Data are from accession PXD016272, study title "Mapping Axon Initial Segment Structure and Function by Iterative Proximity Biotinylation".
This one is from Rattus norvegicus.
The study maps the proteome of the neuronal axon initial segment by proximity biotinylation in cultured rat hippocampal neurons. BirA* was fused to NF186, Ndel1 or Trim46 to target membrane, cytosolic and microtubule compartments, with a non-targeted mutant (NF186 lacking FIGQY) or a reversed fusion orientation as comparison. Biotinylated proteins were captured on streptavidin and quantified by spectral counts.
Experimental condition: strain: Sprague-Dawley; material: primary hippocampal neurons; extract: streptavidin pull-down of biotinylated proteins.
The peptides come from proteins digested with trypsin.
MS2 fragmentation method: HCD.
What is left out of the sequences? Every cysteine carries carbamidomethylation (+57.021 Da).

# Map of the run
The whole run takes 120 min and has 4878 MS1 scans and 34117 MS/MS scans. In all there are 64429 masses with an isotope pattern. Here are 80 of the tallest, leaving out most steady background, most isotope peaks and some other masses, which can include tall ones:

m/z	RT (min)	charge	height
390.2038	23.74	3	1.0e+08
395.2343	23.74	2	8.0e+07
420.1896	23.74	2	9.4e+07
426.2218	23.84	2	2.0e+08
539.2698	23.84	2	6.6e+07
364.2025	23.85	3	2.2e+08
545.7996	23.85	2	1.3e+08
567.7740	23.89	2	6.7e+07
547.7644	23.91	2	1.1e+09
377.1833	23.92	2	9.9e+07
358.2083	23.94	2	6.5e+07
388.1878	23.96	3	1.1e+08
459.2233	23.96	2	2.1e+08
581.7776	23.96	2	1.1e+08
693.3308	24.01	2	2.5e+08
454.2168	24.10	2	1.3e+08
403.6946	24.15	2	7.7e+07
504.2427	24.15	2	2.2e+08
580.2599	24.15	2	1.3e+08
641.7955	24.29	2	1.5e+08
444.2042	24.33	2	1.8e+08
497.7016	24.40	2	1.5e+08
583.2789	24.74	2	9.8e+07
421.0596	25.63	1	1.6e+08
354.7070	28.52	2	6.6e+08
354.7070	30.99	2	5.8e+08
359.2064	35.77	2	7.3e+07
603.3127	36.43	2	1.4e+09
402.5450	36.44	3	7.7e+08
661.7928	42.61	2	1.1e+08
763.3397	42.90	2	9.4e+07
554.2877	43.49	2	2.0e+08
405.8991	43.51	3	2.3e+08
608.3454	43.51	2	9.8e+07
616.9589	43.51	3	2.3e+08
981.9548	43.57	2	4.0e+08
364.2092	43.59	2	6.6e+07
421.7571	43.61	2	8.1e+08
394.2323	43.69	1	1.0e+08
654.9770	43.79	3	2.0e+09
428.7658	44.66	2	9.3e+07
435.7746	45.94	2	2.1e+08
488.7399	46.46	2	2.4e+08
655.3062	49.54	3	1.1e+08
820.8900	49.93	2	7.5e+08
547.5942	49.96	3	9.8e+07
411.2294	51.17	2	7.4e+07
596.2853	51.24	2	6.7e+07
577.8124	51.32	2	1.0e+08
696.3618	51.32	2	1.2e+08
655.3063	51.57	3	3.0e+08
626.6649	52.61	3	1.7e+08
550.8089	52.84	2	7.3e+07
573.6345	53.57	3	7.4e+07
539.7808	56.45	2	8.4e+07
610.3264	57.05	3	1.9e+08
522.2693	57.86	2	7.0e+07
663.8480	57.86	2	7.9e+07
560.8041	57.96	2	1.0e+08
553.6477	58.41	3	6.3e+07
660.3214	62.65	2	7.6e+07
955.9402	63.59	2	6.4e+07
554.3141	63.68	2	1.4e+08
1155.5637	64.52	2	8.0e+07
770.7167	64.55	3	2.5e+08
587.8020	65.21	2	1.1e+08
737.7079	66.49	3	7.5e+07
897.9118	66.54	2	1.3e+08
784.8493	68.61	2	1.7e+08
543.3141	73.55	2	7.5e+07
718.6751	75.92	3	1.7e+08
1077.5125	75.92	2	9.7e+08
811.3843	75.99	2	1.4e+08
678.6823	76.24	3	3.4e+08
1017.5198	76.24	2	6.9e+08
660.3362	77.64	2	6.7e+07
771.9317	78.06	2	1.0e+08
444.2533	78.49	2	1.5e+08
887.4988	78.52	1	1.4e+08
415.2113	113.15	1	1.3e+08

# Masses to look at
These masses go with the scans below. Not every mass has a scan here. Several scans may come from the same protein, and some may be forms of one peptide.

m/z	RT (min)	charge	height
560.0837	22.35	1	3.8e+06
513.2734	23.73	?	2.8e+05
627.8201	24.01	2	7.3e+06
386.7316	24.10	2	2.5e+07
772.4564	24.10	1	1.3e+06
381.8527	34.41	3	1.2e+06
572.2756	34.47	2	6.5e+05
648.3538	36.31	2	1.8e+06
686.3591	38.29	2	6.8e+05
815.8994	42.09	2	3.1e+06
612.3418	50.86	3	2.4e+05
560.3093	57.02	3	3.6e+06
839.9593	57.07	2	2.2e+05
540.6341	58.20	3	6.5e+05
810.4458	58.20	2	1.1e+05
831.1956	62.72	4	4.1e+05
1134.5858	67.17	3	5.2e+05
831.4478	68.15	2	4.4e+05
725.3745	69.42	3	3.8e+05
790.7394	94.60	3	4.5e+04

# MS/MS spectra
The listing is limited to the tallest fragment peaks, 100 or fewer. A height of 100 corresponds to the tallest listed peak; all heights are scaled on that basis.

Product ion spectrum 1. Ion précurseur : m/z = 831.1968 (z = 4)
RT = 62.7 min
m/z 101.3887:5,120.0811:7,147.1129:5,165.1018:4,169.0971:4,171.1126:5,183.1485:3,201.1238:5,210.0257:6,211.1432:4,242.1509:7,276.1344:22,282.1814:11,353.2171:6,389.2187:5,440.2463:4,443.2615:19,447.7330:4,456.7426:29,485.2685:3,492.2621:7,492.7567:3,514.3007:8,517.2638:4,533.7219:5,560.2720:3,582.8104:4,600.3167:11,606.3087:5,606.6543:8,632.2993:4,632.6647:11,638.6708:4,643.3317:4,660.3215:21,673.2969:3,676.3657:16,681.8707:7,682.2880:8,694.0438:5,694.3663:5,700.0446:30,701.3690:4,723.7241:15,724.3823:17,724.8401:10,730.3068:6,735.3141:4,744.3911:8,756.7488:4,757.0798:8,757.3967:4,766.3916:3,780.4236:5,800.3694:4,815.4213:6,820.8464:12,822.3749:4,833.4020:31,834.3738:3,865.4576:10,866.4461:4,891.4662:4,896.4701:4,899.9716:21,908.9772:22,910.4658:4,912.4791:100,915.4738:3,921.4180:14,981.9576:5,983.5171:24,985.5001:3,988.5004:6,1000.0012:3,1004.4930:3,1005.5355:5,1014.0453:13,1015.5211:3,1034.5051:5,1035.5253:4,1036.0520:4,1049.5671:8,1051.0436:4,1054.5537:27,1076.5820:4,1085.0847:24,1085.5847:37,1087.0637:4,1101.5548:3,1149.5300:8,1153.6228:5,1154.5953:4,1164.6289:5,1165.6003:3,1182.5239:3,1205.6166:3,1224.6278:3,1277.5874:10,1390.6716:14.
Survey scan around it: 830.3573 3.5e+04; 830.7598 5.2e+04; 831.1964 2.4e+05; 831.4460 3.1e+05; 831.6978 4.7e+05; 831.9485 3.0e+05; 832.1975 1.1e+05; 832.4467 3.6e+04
Sequences that fit:
1. VPATSKPSPTPTPTPAGAASPLAAVAAPATEAPQAK (0.90)
Protein: Neural cell adhesion molecule 1 (Ncam1, A0A8I6ACD2)
Marked peaks:
y9 912.4791
b24^2 isotope 1085.5847
y9^2 456.7426
y11 1054.5537
b24^2 1085.0847
y10 983.5171
b20^2 908.9772
b20-H2O^2 899.9716
y4 443.2615
b22^2 1014.0453
PLA internal 282.1814
b19^2 865.4576
y5 514.3007
b23^2 1049.5671
y7 744.3911
y10^2 492.2621
b14^2 681.8707
AAV internal 242.1509
y8 815.4213
PLAA internal 353.2171
y2-NH3 201.1238
b22-NH3^2 1005.5355
b12 1164.6289
AV internal 171.1126
y12 1153.6228
y1 147.1129
b24-NH3^2 1076.5820
PA internal 169.0971
b12^2 582.8104
b16-NH3^2 757.3967
PL internal 211.1432
y9-H2O^2 447.7330
PL-CO internal 183.1485

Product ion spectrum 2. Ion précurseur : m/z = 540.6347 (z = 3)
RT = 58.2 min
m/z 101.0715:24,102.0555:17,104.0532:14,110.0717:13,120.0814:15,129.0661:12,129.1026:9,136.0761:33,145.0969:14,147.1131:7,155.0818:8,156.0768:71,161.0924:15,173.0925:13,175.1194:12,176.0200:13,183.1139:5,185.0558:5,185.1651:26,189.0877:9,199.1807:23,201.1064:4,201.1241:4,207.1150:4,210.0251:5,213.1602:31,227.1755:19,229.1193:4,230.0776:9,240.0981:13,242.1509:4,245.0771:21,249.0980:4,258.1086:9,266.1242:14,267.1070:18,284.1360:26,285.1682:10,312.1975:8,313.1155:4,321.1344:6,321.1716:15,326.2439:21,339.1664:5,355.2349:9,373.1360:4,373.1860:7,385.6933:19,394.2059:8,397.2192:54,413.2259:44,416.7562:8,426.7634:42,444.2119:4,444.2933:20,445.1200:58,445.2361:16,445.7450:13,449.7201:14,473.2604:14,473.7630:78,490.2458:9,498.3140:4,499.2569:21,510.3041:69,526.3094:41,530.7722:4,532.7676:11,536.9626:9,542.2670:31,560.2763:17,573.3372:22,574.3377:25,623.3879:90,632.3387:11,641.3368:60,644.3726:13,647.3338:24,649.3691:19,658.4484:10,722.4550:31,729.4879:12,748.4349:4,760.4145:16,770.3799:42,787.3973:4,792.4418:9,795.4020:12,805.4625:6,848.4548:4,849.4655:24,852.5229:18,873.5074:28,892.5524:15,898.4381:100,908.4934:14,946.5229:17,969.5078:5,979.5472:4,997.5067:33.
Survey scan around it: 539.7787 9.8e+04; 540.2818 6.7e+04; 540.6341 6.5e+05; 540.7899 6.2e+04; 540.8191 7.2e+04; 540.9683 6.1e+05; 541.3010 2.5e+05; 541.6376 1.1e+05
Sequences that fit:
1. RQQLDEQVLLLQH (0.99)
Protein: Paralemmin A kinase anchor protein (Pakap, A0A8I6A5A3)
Marked peaks:
b7 898.4381
y5 623.3879
y1 156.0768
y4 510.3041
b5 641.3368
y3 397.2192
b3 413.2259
b6 770.3799
b4 526.3094
b8 997.5067
VL internal 213.1602
y6 722.4550
VL-CO internal 185.1651
y2 284.1360
imm. Q 101.0715
LL-CO internal 199.1807
DE internal 245.0771
b8^2 499.2569
VLL internal 326.2439
b6^2 385.6933
LL internal 227.1755
y2-NH3 267.1070
imm. E 102.0555
b5^2 321.1716
y2-H2O 266.1242
b7^2 449.7201
imm. H 110.0717
EQ-H2O internal 240.0981
b2 285.1682
LLQ internal 355.2349
EQ internal 258.1086
y5^2 312.1975
a8 969.5078
QL internal 242.1509
LD-CO internal 201.1241
b3^2 207.1150
a4 498.3140
LD internal 229.1193
DEQ internal 373.1360

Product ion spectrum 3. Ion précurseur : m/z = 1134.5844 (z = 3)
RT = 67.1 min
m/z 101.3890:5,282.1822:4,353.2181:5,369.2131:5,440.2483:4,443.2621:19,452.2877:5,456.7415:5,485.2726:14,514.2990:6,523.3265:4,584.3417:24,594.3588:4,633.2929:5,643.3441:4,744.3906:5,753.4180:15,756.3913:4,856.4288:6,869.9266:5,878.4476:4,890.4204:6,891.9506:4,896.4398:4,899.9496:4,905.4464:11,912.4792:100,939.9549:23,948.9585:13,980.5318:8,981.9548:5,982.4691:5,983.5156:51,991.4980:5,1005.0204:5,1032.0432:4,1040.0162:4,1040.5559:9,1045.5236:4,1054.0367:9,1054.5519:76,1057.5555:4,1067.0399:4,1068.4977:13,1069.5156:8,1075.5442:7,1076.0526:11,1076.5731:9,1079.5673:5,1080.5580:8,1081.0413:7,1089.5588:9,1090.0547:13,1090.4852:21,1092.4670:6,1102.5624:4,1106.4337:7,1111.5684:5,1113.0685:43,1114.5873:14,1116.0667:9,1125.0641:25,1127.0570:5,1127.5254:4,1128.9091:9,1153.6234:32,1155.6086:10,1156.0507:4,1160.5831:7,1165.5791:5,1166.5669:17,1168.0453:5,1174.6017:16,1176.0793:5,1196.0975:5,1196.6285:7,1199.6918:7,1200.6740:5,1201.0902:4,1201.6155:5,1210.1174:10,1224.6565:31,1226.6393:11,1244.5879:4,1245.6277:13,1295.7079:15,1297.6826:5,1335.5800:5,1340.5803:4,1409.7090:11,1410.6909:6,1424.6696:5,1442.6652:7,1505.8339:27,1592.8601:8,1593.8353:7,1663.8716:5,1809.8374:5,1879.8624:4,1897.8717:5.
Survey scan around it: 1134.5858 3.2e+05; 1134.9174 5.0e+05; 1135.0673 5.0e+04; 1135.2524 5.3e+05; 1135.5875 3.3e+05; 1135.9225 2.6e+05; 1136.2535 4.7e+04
Sequences that fit:
1. VPATSKPS[+79.9663]PTPTPTPAGAASPLAAVAAPATEAPQAK (0.45)
2. VPATSKPSPT[+79.9663]PTPTPAGAASPLAAVAAPATEAPQAK (0.25)
3. VPATSKPSPTPT[+79.9663]PTPAGAASPLAAVAAPATEAPQAK (0.15)
4. something unlisted (0.15)
Protein: Neural cell adhesion molecule 1 (Ncam1, A0A8I6ACD2)
Marked peaks for the leading candidate:
y9 912.4792
y11 1054.5519
y10 983.5156
y12 1153.6234
y13 1224.6565
y16 1505.8339
b24^2 1125.0641
b6 584.3417
b20-H2O^2 939.9549
y4 443.2621
b25^2 1174.6017
y14 1295.7079
y16^2 753.4180
PATSK internal 485.2726
b27^2 1245.6277
b23^2 isotope 1090.0547
b20^2 948.9585
b19^2 905.4464
y30^2 1409.7090
b26^2 1210.1174
prec-NH3^3 1128.9091
b23^2 1089.5588
b24-H2O^2 1116.0667
b22^2 1054.0367
b23-H3PO4^2 1040.5559
y22^2 980.5318
y17 1592.8601
b23-NH3^2 1081.0413
y5 514.2990
PLAA internal 353.2181
b26-NH3^2 1201.6155
y7 744.3906
PLAAV internal 452.2877
b4 369.2131
b18^2 869.9266
b14-H2O 1424.6696
y24^2 1079.5673
b25-H2O^2 1165.5791
y9^2 456.7415
y6 643.3441
PLA internal 282.1822
b20-NH3 1879.8624
PLAAVA internal 523.3265
b19-H2O^2 896.4398
b22-NH3^2 1045.5236
b12 1244.5879

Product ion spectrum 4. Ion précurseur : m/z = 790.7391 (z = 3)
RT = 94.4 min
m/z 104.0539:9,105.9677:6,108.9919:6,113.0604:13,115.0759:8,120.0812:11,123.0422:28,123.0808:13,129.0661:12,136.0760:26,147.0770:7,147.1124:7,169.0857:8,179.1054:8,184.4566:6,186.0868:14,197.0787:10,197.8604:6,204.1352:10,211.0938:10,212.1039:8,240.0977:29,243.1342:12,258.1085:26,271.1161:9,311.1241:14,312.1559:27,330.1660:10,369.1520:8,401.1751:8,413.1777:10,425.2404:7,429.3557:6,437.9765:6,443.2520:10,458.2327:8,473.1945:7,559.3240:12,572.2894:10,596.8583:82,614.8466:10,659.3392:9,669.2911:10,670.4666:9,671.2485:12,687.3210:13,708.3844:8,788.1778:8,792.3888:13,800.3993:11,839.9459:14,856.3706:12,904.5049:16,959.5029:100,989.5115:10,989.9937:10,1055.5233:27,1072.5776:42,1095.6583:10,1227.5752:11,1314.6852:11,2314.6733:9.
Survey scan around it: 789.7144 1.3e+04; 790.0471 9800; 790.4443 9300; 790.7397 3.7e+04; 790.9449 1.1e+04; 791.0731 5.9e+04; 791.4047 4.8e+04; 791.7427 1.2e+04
Sequences that fit:
1. ESLLEDIQANNALGDEVEAIVK (0.90)
Protein: Protein Shroom2 (Shroom2, Q7TP36)
Marked peaks:
y9 959.5029
y10 1072.5776
b3-H2O 312.1559
b6 687.3210
b11 1227.5752
b7 800.3993
b5 572.2894
b3 330.1660
b4 443.2520
y1 147.1124
b4-H2O 425.2404

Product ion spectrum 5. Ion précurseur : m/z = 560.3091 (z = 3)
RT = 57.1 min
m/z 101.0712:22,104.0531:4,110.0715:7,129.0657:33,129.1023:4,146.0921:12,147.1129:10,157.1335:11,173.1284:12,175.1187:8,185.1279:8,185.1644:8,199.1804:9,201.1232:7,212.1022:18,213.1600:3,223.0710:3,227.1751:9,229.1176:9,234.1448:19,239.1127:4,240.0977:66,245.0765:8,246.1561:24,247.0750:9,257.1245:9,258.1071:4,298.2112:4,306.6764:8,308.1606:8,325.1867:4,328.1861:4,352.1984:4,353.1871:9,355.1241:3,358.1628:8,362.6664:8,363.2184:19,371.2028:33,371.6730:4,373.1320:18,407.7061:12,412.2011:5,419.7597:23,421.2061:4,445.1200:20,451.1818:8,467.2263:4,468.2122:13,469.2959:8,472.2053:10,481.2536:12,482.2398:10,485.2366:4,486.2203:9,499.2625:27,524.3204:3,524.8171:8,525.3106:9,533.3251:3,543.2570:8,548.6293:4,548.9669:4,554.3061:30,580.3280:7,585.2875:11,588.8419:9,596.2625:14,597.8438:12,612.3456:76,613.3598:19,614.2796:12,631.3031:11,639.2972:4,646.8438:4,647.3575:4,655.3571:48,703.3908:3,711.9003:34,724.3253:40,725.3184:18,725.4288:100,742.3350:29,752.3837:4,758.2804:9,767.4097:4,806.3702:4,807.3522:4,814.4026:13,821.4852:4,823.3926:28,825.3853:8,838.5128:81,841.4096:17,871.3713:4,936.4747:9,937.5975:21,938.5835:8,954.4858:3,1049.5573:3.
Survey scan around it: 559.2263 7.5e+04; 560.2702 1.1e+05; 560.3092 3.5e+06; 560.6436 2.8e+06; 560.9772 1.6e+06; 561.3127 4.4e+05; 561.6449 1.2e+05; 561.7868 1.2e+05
Sequences that fit:
1. QQLDEQVLLLQHSK (0.99)
Protein: Paralemmin A kinase anchor protein (Pakap, A0A8I6A5A3)
Marked peaks:
y6 725.4288
y7 838.5128
y5 612.3456
b2-NH3 240.0977
y11^2 655.3571
b6-H2O 724.3253
y12^2 711.9003
y3 371.2028
prec-H2O^3 554.3061
b6 742.3350
b7-H2O 823.3926
y4 499.2625
y7^2 419.7597
a1 101.0712
y6^2 363.2184
y2 234.1448
DEQ internal 373.1320
b7 841.4096
b5-H2O 596.2625
b4-NH3 468.2122
y4-H2O 481.2536
b5 614.2796
y10^2 597.8438
y4-NH3 482.2398
y1 147.1129
DEQV internal 472.2053
LL-CO internal 199.1804
QLDE internal 486.2203
b8-H2O 936.4747
y10-H2O^2 588.8419
b2 257.1245
LL internal 227.1751
LD internal 229.1176
y5^2 306.6764
LDE internal 358.1628
y8^2 469.2959
DE internal 245.0765
VL-CO internal 185.1644
y9-NH3^2 524.8171
imm. H 110.0715
LD-CO internal 201.1232
y13-NH3^2 767.4097
b2-H2O 239.1127
EQ internal 258.1071
y11-NH3^2 646.8438
y1-H2O 129.1023
b4-H2O 467.2263
b3-H2O 352.1984
y7-NH3 821.4852
b4 485.2366
y9^2 533.3251
y9-H2O^2 524.3204
b8 954.4858
VL internal 213.1600
b9-H2O 1049.5573
y12-NH3^2 703.3908
DEQ-H2O internal 355.1241

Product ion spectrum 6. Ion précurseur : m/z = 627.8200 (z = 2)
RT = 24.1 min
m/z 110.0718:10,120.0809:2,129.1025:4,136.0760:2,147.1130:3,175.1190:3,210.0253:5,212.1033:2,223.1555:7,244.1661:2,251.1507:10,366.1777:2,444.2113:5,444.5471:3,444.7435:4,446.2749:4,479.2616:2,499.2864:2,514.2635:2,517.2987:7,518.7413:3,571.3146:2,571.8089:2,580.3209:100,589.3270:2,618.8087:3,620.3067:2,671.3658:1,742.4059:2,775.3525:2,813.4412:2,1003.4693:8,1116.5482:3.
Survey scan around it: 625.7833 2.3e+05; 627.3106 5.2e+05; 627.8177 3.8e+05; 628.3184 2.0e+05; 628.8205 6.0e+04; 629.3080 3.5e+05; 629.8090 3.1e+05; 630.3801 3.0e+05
Sequences that fit:
1. NPTEAATAPASPK (0.90)
Protein: Neural cell adhesion molecule 1 (Ncam1, A0A8I6ACD2)
Marked peaks:
y1-H2O 129.1025
y1 147.1130
prec-H2O^2 618.8087
y5 499.2864
y8 742.4059
y9 813.4412
b2 212.1033
y2 244.1661
y7 671.3658

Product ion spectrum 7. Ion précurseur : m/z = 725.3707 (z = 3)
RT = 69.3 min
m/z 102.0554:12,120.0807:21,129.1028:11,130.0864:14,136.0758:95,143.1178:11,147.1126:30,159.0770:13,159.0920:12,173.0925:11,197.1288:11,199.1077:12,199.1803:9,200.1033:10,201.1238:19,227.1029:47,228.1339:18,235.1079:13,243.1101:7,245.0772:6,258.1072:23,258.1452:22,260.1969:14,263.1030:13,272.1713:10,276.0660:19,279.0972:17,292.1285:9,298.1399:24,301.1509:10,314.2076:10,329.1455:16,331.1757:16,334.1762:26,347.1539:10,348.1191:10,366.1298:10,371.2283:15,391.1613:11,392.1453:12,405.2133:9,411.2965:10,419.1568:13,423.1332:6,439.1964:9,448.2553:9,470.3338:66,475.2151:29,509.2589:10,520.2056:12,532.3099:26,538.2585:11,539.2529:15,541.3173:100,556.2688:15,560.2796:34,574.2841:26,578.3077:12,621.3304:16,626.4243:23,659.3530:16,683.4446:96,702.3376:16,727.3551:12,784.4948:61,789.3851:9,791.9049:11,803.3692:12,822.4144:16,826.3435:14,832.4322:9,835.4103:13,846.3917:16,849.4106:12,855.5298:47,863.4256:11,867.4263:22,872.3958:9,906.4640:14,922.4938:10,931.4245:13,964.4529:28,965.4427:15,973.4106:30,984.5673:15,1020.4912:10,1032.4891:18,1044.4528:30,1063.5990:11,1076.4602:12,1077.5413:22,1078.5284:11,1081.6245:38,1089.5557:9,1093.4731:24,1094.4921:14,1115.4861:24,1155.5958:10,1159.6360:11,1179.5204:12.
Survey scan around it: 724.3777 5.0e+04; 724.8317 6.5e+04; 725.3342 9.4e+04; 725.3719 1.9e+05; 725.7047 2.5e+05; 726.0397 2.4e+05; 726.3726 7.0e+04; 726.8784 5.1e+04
Sequences that fit:
1. SSTAQVQFDEPEATGGVPILK (0.99)
Protein: Neural cell adhesion molecule 1 (Ncam1, A0A8I6ACD2)
Marked peaks:
y11^2 541.3173
y7 683.4446
y4 470.3338
y8 784.4948
y9 855.5298
EP internal 227.1029
y11 1081.6245
y1 147.1126
b5 475.2151
b6 574.2841
y11-H2O^2 532.3099
b10 1093.4731
PEA internal 298.1399
y6 626.4243
b3-H2O 258.1072
imm. F 120.0807
QV internal 228.1339
b4-H2O 329.1455
b7 702.3376
b6-H2O 556.2688
y10 984.5673
y2 260.1969
y1-NH3 130.0864
FD internal 263.1030
FD-CO internal 235.1079
TG internal 159.0770
b10-NH3 1076.4602
FDE internal 392.1453
b8 849.4106
imm. E 102.0554
EP-CO internal 199.1077
QFDE internal 520.2056
y15-H2O^2 791.9049
TA internal 173.0925
VP internal 197.1288
QFD internal 391.1613
y1-H2O 129.1028
AQ internal 200.1033
b4 347.1539
TAQ internal 301.1509
DE internal 245.0772

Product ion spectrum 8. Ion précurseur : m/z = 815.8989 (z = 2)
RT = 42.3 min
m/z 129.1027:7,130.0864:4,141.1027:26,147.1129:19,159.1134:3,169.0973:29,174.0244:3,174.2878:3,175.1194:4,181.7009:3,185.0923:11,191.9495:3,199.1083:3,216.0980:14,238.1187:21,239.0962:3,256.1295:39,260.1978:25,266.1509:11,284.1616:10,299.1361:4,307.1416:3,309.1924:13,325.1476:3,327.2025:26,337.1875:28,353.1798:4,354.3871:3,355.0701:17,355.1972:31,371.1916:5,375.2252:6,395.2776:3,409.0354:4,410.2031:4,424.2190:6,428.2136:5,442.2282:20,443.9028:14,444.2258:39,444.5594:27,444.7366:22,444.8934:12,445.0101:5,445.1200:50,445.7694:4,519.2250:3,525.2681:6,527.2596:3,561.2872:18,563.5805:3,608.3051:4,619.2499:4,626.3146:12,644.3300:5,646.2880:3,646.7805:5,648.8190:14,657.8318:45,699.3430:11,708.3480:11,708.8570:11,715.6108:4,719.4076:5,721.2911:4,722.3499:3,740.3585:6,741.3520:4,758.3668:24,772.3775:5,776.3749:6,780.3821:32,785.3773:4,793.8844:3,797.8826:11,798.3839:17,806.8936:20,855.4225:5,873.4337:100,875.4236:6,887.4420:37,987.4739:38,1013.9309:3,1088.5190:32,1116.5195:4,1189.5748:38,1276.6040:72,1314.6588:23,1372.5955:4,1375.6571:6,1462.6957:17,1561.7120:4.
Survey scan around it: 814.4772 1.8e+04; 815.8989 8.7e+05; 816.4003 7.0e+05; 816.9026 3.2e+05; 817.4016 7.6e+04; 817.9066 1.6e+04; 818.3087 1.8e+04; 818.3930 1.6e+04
Sequences that fit:
1. APSVSTTNPSQGEDLK (0.99)
Protein: Neural cell adhesion molecule 1 (Ncam1, A0A8I6ACD2)
Marked peaks:
y8 873.4337
y12 1276.6040
b3 256.1295
y9 987.4739
y11 1189.5748
y10 1088.5190
y15^2 780.3821
b4 355.1972
b2 169.0973
b4-H2O 337.1875
a4 327.2025
a2 141.1027
y2 260.1978
b8 758.3668
b3-H2O 238.1187
prec-H2O^2 806.8936
b5 442.2282
y1 147.1129
y5 561.2872
y14 1462.6957
TN internal 216.0980
b7-H2O 626.3146
PS internal 185.0923
PSV-H2O internal 266.1509
PSV internal 284.1616
y1-H2O 129.1027
b8-H2O 740.3585
y13 1375.6571
b5-H2O 424.2190
y3 375.2252
y7 776.3749
b6-H2O 525.2681
y8-H2O^2 428.2136
PSVS internal 371.1916
b7 644.3300
b9 855.4225
y1-NH3 130.0864
b8-NH3 741.3520
NPS internal 299.1361

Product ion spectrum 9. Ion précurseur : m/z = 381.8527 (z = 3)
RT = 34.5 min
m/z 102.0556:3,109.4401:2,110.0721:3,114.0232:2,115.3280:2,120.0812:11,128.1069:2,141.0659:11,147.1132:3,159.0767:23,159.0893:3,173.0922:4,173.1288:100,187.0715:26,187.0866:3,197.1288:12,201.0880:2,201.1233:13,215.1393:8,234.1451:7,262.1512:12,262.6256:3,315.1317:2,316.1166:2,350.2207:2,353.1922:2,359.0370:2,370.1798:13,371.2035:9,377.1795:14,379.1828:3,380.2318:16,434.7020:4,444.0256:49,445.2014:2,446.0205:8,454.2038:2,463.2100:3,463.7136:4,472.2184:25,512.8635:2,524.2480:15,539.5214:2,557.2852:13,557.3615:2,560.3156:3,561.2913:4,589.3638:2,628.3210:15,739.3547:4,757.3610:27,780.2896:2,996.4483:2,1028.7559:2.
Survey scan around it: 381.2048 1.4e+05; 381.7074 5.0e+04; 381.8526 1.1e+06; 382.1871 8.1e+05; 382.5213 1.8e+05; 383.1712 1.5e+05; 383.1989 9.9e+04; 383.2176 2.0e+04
Sequences that fit:
1. SLGEEAWHSK (0.99)
Protein: Neural cell adhesion molecule 1 (Ncam1, A0A8I6ACD2)
Marked peaks:
a2 173.1288
y6 757.3610
GE internal 187.0715
y8^2 472.2184
GE-CO internal 159.0767
y5 628.3210
y4 557.2852
b2 201.1233
y6-H2O^2 370.1798
y3 371.2035
y2 234.1451
y7-H2O^2 434.7020
y6-H2O 739.3547
EA-CO internal 173.0922
y8-H2O^2 463.2100
y6^2 379.1828
imm. W 159.0893
imm. E 102.0556
imm. H 110.0721
y1 147.1132
GEE internal 316.1166
y3-H2O 353.1922
EA internal 201.0880

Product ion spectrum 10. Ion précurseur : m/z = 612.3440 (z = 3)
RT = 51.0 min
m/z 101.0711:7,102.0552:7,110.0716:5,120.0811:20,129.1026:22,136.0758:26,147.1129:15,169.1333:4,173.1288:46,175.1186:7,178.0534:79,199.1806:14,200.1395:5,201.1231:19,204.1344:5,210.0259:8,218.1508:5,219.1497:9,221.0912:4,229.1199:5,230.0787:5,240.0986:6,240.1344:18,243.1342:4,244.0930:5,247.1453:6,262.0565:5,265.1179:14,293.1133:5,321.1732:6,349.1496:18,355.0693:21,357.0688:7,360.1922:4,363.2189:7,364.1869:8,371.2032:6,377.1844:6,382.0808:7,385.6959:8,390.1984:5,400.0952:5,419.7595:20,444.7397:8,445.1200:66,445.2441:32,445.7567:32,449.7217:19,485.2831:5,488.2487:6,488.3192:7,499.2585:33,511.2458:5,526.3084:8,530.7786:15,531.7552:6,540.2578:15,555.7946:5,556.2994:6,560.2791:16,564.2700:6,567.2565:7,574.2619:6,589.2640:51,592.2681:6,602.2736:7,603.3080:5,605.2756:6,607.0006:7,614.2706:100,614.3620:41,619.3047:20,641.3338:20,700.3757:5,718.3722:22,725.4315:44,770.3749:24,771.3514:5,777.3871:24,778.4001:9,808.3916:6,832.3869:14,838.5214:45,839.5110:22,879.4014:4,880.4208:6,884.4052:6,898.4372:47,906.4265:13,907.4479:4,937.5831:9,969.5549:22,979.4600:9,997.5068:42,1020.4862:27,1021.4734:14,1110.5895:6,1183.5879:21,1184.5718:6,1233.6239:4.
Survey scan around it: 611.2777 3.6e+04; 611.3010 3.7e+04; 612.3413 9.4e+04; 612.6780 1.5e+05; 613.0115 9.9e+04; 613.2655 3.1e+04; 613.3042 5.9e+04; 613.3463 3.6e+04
Compared with scan 5, this peptide measures about 156.10 Da heavier. Recurring here: that scan's y1, y3, y4, y6, y6^2, y7 and y7^2. Moved by the same mass: that scan's b4 to 641.3338 (b5 here), b5 to 770.3749 (b6 here), b6 to 898.4372 (b7 here), b7 to 997.5068 (b8 here), b8 to 1110.5895 (b9 here).
Sequences that fit:
1. RQQLDEQVLLLQHSK (0.99)
Protein: Paralemmin A kinase anchor protein (Pakap, A0A8I6A5A3)
Marked peaks:
b7 898.4372
y7 838.5214
y6 725.4315
b8 997.5068
y4 499.2585
b6 770.3749
y1-H2O 129.1026
y7^2 419.7595
b5 641.3338
b7^2 449.7217
y1 147.1129
y8 937.5831
b4 526.3084
b6^2 385.6959
imm. E 102.0552
y6^2 363.2189
imm. Q 101.0711
b9^2 isotope 556.2994
y3 371.2032
b7-H2O 880.4208
b6-NH3^2 377.1844
b5^2 321.1732
b9 1110.5895
b9^2 555.7946
imm. H 110.0716

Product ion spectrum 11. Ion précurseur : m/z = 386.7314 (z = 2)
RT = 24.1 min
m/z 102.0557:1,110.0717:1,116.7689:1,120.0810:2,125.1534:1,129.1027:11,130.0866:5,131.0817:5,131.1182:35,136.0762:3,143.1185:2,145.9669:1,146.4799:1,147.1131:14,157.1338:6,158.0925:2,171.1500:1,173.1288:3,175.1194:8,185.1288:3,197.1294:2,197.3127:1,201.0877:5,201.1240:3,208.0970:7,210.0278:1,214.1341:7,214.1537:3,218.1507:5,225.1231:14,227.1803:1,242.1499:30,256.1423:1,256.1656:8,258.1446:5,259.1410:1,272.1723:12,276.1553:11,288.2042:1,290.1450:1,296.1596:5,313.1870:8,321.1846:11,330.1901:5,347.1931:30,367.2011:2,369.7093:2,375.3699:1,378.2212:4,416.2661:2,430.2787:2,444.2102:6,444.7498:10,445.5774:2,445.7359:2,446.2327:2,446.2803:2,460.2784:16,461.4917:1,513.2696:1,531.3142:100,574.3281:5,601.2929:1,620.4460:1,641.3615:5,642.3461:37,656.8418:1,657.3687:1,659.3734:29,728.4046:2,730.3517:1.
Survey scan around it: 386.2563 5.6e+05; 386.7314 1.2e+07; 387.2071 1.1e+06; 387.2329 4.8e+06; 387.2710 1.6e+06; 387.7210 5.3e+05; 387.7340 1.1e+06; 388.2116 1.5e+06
Sequences that fit:
1. LQAIAEK (0.99)
Protein: Paralemmin A kinase anchor protein (Pakap, A0A8I6A5A3)
Marked peaks:
y5 531.3142
y6-NH3 642.3461
b2 242.1499
y3 347.1931
y6 659.3734
y4 460.2784
b2-NH3 225.1231
y1 147.1131
y6-H2O^2 321.1846
y1-H2O 129.1027
y2 276.1553
AIA internal 256.1656
b3 313.1870
AI-CO internal 157.1338
y1-NH3 130.0866
y6-H2O 641.3615
y2-H2O 258.1446
AE internal 201.0877
y6^2 330.1901
b3-NH3 296.1596
prec-NH3^2 378.2212
a2 214.1537
AI internal 185.1288
imm. E 102.0557

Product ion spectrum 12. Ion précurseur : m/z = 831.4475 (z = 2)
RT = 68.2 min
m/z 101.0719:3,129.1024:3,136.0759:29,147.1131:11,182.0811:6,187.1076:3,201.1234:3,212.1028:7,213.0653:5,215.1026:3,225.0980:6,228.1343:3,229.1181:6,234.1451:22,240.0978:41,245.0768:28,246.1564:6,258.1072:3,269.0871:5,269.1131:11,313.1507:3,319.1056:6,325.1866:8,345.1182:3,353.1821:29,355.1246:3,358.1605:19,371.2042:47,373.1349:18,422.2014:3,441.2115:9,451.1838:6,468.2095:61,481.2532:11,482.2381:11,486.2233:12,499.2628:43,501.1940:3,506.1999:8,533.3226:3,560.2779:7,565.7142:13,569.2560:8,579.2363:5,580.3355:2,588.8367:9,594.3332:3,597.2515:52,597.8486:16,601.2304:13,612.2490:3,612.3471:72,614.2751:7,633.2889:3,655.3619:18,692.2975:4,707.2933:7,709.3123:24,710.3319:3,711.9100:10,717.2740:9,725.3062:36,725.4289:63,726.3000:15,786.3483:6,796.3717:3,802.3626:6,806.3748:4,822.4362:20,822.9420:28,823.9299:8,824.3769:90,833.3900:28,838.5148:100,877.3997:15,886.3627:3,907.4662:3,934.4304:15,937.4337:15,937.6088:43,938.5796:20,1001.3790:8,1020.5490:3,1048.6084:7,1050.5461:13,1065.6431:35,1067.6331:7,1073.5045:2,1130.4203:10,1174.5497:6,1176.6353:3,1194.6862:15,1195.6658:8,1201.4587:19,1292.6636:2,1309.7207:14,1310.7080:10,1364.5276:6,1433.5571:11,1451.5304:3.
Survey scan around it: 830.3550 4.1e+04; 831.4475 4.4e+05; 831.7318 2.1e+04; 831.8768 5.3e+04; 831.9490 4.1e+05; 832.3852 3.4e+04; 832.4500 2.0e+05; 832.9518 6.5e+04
Against scan 5, the neutral mass is about 17.03 Da lighter. Shared peaks include that scan's y3, y4, y5, y6, y7, y9^2, y10^2 and y11^2. Shifted by that mass: that scan's b2 to 240.0978, b4 to 468.2095, b5 to 597.2515, b6 to 725.3062, b7 to 824.3769.
Sequences that fit:
1. [-17.0265]-QQLDEQVLLLQHSK (0.99)
Protein: Paralemmin A kinase anchor protein (Pakap, A0A8I6A5A3)
Marked peaks:
y7 838.5148
b7 824.3769
y5 612.3471
y6 725.4289
b4 468.2095
b5 597.2515
y3 371.2042
y4 499.2628
b2 240.0978
b6 725.3062
y9 1065.6431
b3 353.1821
prec-NH3^2 822.9420
DE internal 245.0768
y2 234.1451
prec-H2O^2 822.4362
LDE internal 358.1605
DEQ internal 373.1349
y11^2 655.3619
y10^2 597.8486
y10 1194.6862
y11 1309.7207
b9 1050.5461
QLDE internal 486.2233
y4-H2O 481.2532
y1 147.1131
y4-NH3 482.2381
y10-H2O^2 588.8367
a3 325.1866
a5 569.2560
y9-NH3 1048.6084
a2 212.1028
b6-H2O 707.2933
LD internal 229.1181
HS internal 225.0980
b4-NH3 451.1838
b5-H2O 579.2363
b7-H2O 806.3748
QV internal 228.1343
EQ internal 258.1072
y1-H2O 129.1024
imm. Q 101.0719
y9^2 533.3226
y5-H2O 594.3332
LD-CO internal 201.1234
DEQ-H2O internal 355.1246

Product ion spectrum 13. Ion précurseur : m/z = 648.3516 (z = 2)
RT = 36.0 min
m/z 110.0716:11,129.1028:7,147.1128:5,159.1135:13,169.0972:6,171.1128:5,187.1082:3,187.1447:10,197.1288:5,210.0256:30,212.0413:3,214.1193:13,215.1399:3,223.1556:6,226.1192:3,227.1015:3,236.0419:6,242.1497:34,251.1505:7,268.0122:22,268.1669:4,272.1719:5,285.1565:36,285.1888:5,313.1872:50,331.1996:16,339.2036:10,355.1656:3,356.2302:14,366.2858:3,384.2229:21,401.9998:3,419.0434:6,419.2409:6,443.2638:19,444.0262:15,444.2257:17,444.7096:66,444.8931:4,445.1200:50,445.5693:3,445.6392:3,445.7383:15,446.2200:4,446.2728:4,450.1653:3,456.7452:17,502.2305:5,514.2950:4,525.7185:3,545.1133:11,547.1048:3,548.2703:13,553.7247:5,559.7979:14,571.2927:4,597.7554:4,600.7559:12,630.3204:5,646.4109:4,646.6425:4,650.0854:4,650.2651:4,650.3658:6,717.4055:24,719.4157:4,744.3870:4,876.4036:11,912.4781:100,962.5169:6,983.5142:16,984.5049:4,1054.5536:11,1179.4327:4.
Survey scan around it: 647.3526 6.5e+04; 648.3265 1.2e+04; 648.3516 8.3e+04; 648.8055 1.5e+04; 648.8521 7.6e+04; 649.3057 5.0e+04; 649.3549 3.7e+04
Relative to scan 1, this peptide measures about 2026.07 Da lighter. The peaks in common include scan 1's y1, y4, y5, y7, y9, y9^2, y10 and y11.
Sequences that fit:
1. AAVAAPATEAPQAK (0.99)
Protein: Neural cell adhesion molecule 1 (Ncam1, A0A8I6ACD2)
Marked peaks:
y9 912.4781
b4 313.1872
b3 242.1497
b5 384.2229
y4 443.2638
y9^2 456.7452
y10 983.5142
a5 356.2302
y11 1054.5536
VAAP internal 339.2036
y1-H2O 129.1028
y1 147.1128
y5 514.2950
y7 744.3870

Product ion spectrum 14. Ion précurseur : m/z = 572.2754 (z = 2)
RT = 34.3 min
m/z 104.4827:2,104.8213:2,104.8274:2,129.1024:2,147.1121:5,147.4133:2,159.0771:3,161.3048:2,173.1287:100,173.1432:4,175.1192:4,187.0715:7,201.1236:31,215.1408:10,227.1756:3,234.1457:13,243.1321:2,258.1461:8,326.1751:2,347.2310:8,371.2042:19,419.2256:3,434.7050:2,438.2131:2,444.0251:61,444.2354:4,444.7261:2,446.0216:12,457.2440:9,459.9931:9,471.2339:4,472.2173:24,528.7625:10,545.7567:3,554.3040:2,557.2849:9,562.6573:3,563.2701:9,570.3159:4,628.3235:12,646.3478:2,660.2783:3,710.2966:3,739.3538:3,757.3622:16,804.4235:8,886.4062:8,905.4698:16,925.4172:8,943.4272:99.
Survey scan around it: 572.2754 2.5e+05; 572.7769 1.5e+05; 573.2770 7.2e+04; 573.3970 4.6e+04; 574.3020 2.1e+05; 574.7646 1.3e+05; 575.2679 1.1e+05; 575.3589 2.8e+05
The same neutral mass as scan 9, in a different charge state and at about the same time. The peaks in common include scan 9's b2, y1, y2, y3, y4, y5, y6 and y8^2.
Sequences that fit:
1. SLGEEAWHSK (0.99)
Protein: Neural cell adhesion molecule 1 (Ncam1, A0A8I6ACD2)
Marked peaks:
a2 173.1287
y8 943.4272
b2 201.1236
y8^2 472.2173
y3 371.2042
y6 757.3622
y2 234.1457
y5 628.3235
y9^2 528.7625
y4 557.2849
prec-H2O^2 563.2701
y8-H2O 925.4172
b3 258.1461
y7 886.4062
GE internal 187.0715
y1 147.1121
GE-CO internal 159.0771
y6-H2O 739.3538
y1-H2O 129.1024
y7-H2O^2 434.7050

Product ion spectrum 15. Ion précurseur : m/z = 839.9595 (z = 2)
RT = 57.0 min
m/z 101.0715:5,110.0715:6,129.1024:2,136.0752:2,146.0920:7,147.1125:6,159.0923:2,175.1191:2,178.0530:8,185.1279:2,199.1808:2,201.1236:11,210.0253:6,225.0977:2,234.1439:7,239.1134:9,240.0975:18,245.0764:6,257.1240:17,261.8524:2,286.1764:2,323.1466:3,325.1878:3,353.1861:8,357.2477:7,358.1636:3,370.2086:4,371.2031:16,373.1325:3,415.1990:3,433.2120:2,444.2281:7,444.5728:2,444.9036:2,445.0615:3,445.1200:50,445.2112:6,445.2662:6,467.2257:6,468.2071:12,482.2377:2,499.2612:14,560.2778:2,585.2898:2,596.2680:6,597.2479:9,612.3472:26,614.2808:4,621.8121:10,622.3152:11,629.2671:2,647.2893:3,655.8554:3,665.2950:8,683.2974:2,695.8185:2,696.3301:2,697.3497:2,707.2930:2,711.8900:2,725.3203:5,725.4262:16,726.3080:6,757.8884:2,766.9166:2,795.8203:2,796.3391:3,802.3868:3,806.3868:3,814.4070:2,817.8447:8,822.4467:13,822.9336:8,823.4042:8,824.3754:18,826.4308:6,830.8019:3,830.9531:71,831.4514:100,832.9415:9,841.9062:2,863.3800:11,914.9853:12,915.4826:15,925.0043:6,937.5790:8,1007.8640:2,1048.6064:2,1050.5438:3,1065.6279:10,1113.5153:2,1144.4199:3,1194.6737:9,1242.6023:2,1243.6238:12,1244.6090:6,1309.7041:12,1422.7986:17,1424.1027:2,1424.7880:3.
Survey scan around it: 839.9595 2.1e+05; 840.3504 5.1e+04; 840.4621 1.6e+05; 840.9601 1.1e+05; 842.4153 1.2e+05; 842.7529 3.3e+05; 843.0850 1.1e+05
The same neutral mass as scan 5, in a different charge state and at about the same time. The peaks in common include that scan's b5, y1, y2, y3, y4, y5, y6 and y12^2.
Sequences that fit:
1. QQLDEQVLLLQHSK (0.99)
Protein: Paralemmin A kinase anchor protein (Pakap, A0A8I6A5A3)
Marked peaks:
prec-NH3^2 831.4514
prec-H2O^2 830.9531
y5 612.3472
b2-NH3 240.0975
b7-NH3 824.3754
b2 257.1240
y12 1422.7986
y3 371.2031
y6 725.4262
y4 499.2612
b4-NH3 468.2071
y11 1309.7041
y9 1065.6279
y10 1194.6737
b2-H2O 239.1134
b5-NH3 597.2479
y8 937.5790
b3-NH3 353.1861
b7-H2O 823.4042
y2 234.1439
DE internal 245.0764
imm. H 110.0715
y1 147.1125
b4-H2O 467.2257
b5-H2O 596.2680
a1 101.0715
b6-NH3 725.3203
b5 614.2808
b3 370.2086
b9-NH3 1050.5438
DEQ internal 373.1325
y1-H2O 129.1024
HS internal 225.0977
y4-NH3 482.2377
b13^2 766.9166
y12^2 711.8900
y9-NH3 1048.6064
b13-H2O^2 757.8884

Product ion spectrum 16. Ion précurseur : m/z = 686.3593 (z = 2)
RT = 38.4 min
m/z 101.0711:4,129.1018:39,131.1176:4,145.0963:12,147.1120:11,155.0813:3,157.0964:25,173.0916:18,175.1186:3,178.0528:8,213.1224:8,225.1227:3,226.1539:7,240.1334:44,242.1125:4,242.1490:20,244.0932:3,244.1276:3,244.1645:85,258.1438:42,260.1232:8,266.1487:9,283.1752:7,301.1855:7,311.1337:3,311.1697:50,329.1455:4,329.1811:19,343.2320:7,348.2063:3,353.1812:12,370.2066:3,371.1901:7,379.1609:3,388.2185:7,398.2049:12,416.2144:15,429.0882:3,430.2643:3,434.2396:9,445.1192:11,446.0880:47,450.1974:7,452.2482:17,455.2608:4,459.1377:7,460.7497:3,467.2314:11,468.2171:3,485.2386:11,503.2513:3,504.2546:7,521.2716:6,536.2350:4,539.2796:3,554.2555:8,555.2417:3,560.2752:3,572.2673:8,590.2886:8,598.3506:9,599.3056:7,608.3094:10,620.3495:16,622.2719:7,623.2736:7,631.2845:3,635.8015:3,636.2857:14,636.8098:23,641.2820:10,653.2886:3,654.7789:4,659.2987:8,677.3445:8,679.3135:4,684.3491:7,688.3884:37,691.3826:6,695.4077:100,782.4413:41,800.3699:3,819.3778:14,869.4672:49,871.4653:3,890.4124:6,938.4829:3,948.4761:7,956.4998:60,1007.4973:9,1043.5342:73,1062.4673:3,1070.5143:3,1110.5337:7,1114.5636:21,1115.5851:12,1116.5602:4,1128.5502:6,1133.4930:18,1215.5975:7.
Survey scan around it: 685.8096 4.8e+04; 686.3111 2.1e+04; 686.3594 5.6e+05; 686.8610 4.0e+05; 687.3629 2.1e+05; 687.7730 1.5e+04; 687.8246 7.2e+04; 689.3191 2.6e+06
Sequences that fit:
1. GVTASSSSPPASVPK (0.99)
Protein: Neural cell adhesion molecule 1 (Ncam1, A0A8I6ACD2)
Marked peaks:
y7 695.4077
y2 244.1645
y11 1043.5342
y10 956.4998
b4-H2O 311.1697
y9 869.4672
b3-H2O 240.1334
b3 258.1438
y8 782.4413
a2 129.1018
b2 157.0964
y12 1114.5636
b4 329.1811
TA internal 173.0916
PPASV internal 452.2482
b5 416.2144
TA-CO internal 145.0963
b5-H2O 398.2049
SPPA internal 353.1812
y1 147.1120
b6-H2O 485.2386
y13^2 608.3094
PPA internal 266.1487
y6 598.3506
b8-H2O 659.2987
TAS internal 260.1232
prec-H2O^2 677.3445
b7-H2O 572.2673
y13-H2O^2 599.3056
y2-H2O 226.1539
a5 388.2185
b13-H2O 1110.5337
y3 343.2320
a4 301.1855
b13 1128.5502
TAS-H2O internal 242.1125
y4 430.2643
y7^2 348.2063
TA-H2O internal 155.0813
y10-H2O 938.4829

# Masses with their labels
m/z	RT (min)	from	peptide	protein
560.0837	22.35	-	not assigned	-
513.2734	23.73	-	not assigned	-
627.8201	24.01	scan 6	NPTEAATAPASPK	Ncam1
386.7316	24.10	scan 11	LQAIAEK	Pakap
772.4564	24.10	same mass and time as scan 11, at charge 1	LQAIAEK	Pakap
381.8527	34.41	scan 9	SLGEEAWHSK	Ncam1
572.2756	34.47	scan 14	SLGEEAWHSK	Ncam1
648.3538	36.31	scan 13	AAVAAPATEAPQAK	Ncam1
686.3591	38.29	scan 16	GVTASSSSPPASVPK	Ncam1
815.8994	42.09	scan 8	APSVSTTNPSQGEDLK	Ncam1
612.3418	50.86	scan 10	RQQLDEQVLLLQHSK	Pakap
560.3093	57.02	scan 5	QQLDEQVLLLQHSK	Pakap
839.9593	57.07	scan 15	QQLDEQVLLLQHSK	Pakap
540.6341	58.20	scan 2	RQQLDEQVLLLQH	Pakap
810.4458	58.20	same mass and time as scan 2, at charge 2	RQQLDEQVLLLQH	Pakap
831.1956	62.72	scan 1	VPATSKPSPTPTPTPAGAASPLAAVAAPATEAPQAK	Ncam1
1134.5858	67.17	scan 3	VPATSKPS[+79.9663]PTPTPTPAGAASPLAAVAAPATEAPQAK (site uncertain)	Ncam1
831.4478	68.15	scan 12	[-17.0265]-QQLDEQVLLLQHSK	Pakap
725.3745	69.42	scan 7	SSTAQVQFDEPEATGGVPILK	Ncam1
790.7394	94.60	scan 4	ESLLEDIQANNALGDEVEAIVK	Shroom2

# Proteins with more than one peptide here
- Scans 1, 3, 6, 7, 8, 9, 13, 14 and 16: 7 peptides of Neural cell adhesion molecule 1 (Ncam1, A0A8I6ACD2). These scans cover residues 513-533, 540-549, 880-894, 940-975, 996-1008 and 1011-1026 of its 1119 residues.
- Scans 2, 5, 10, 11, 12 and 15: 4 peptides of Paralemmin A kinase anchor protein (Pakap, A0A8I6A5A3). These scans cover residues 13-19 and 30-44 of its 1299 residues.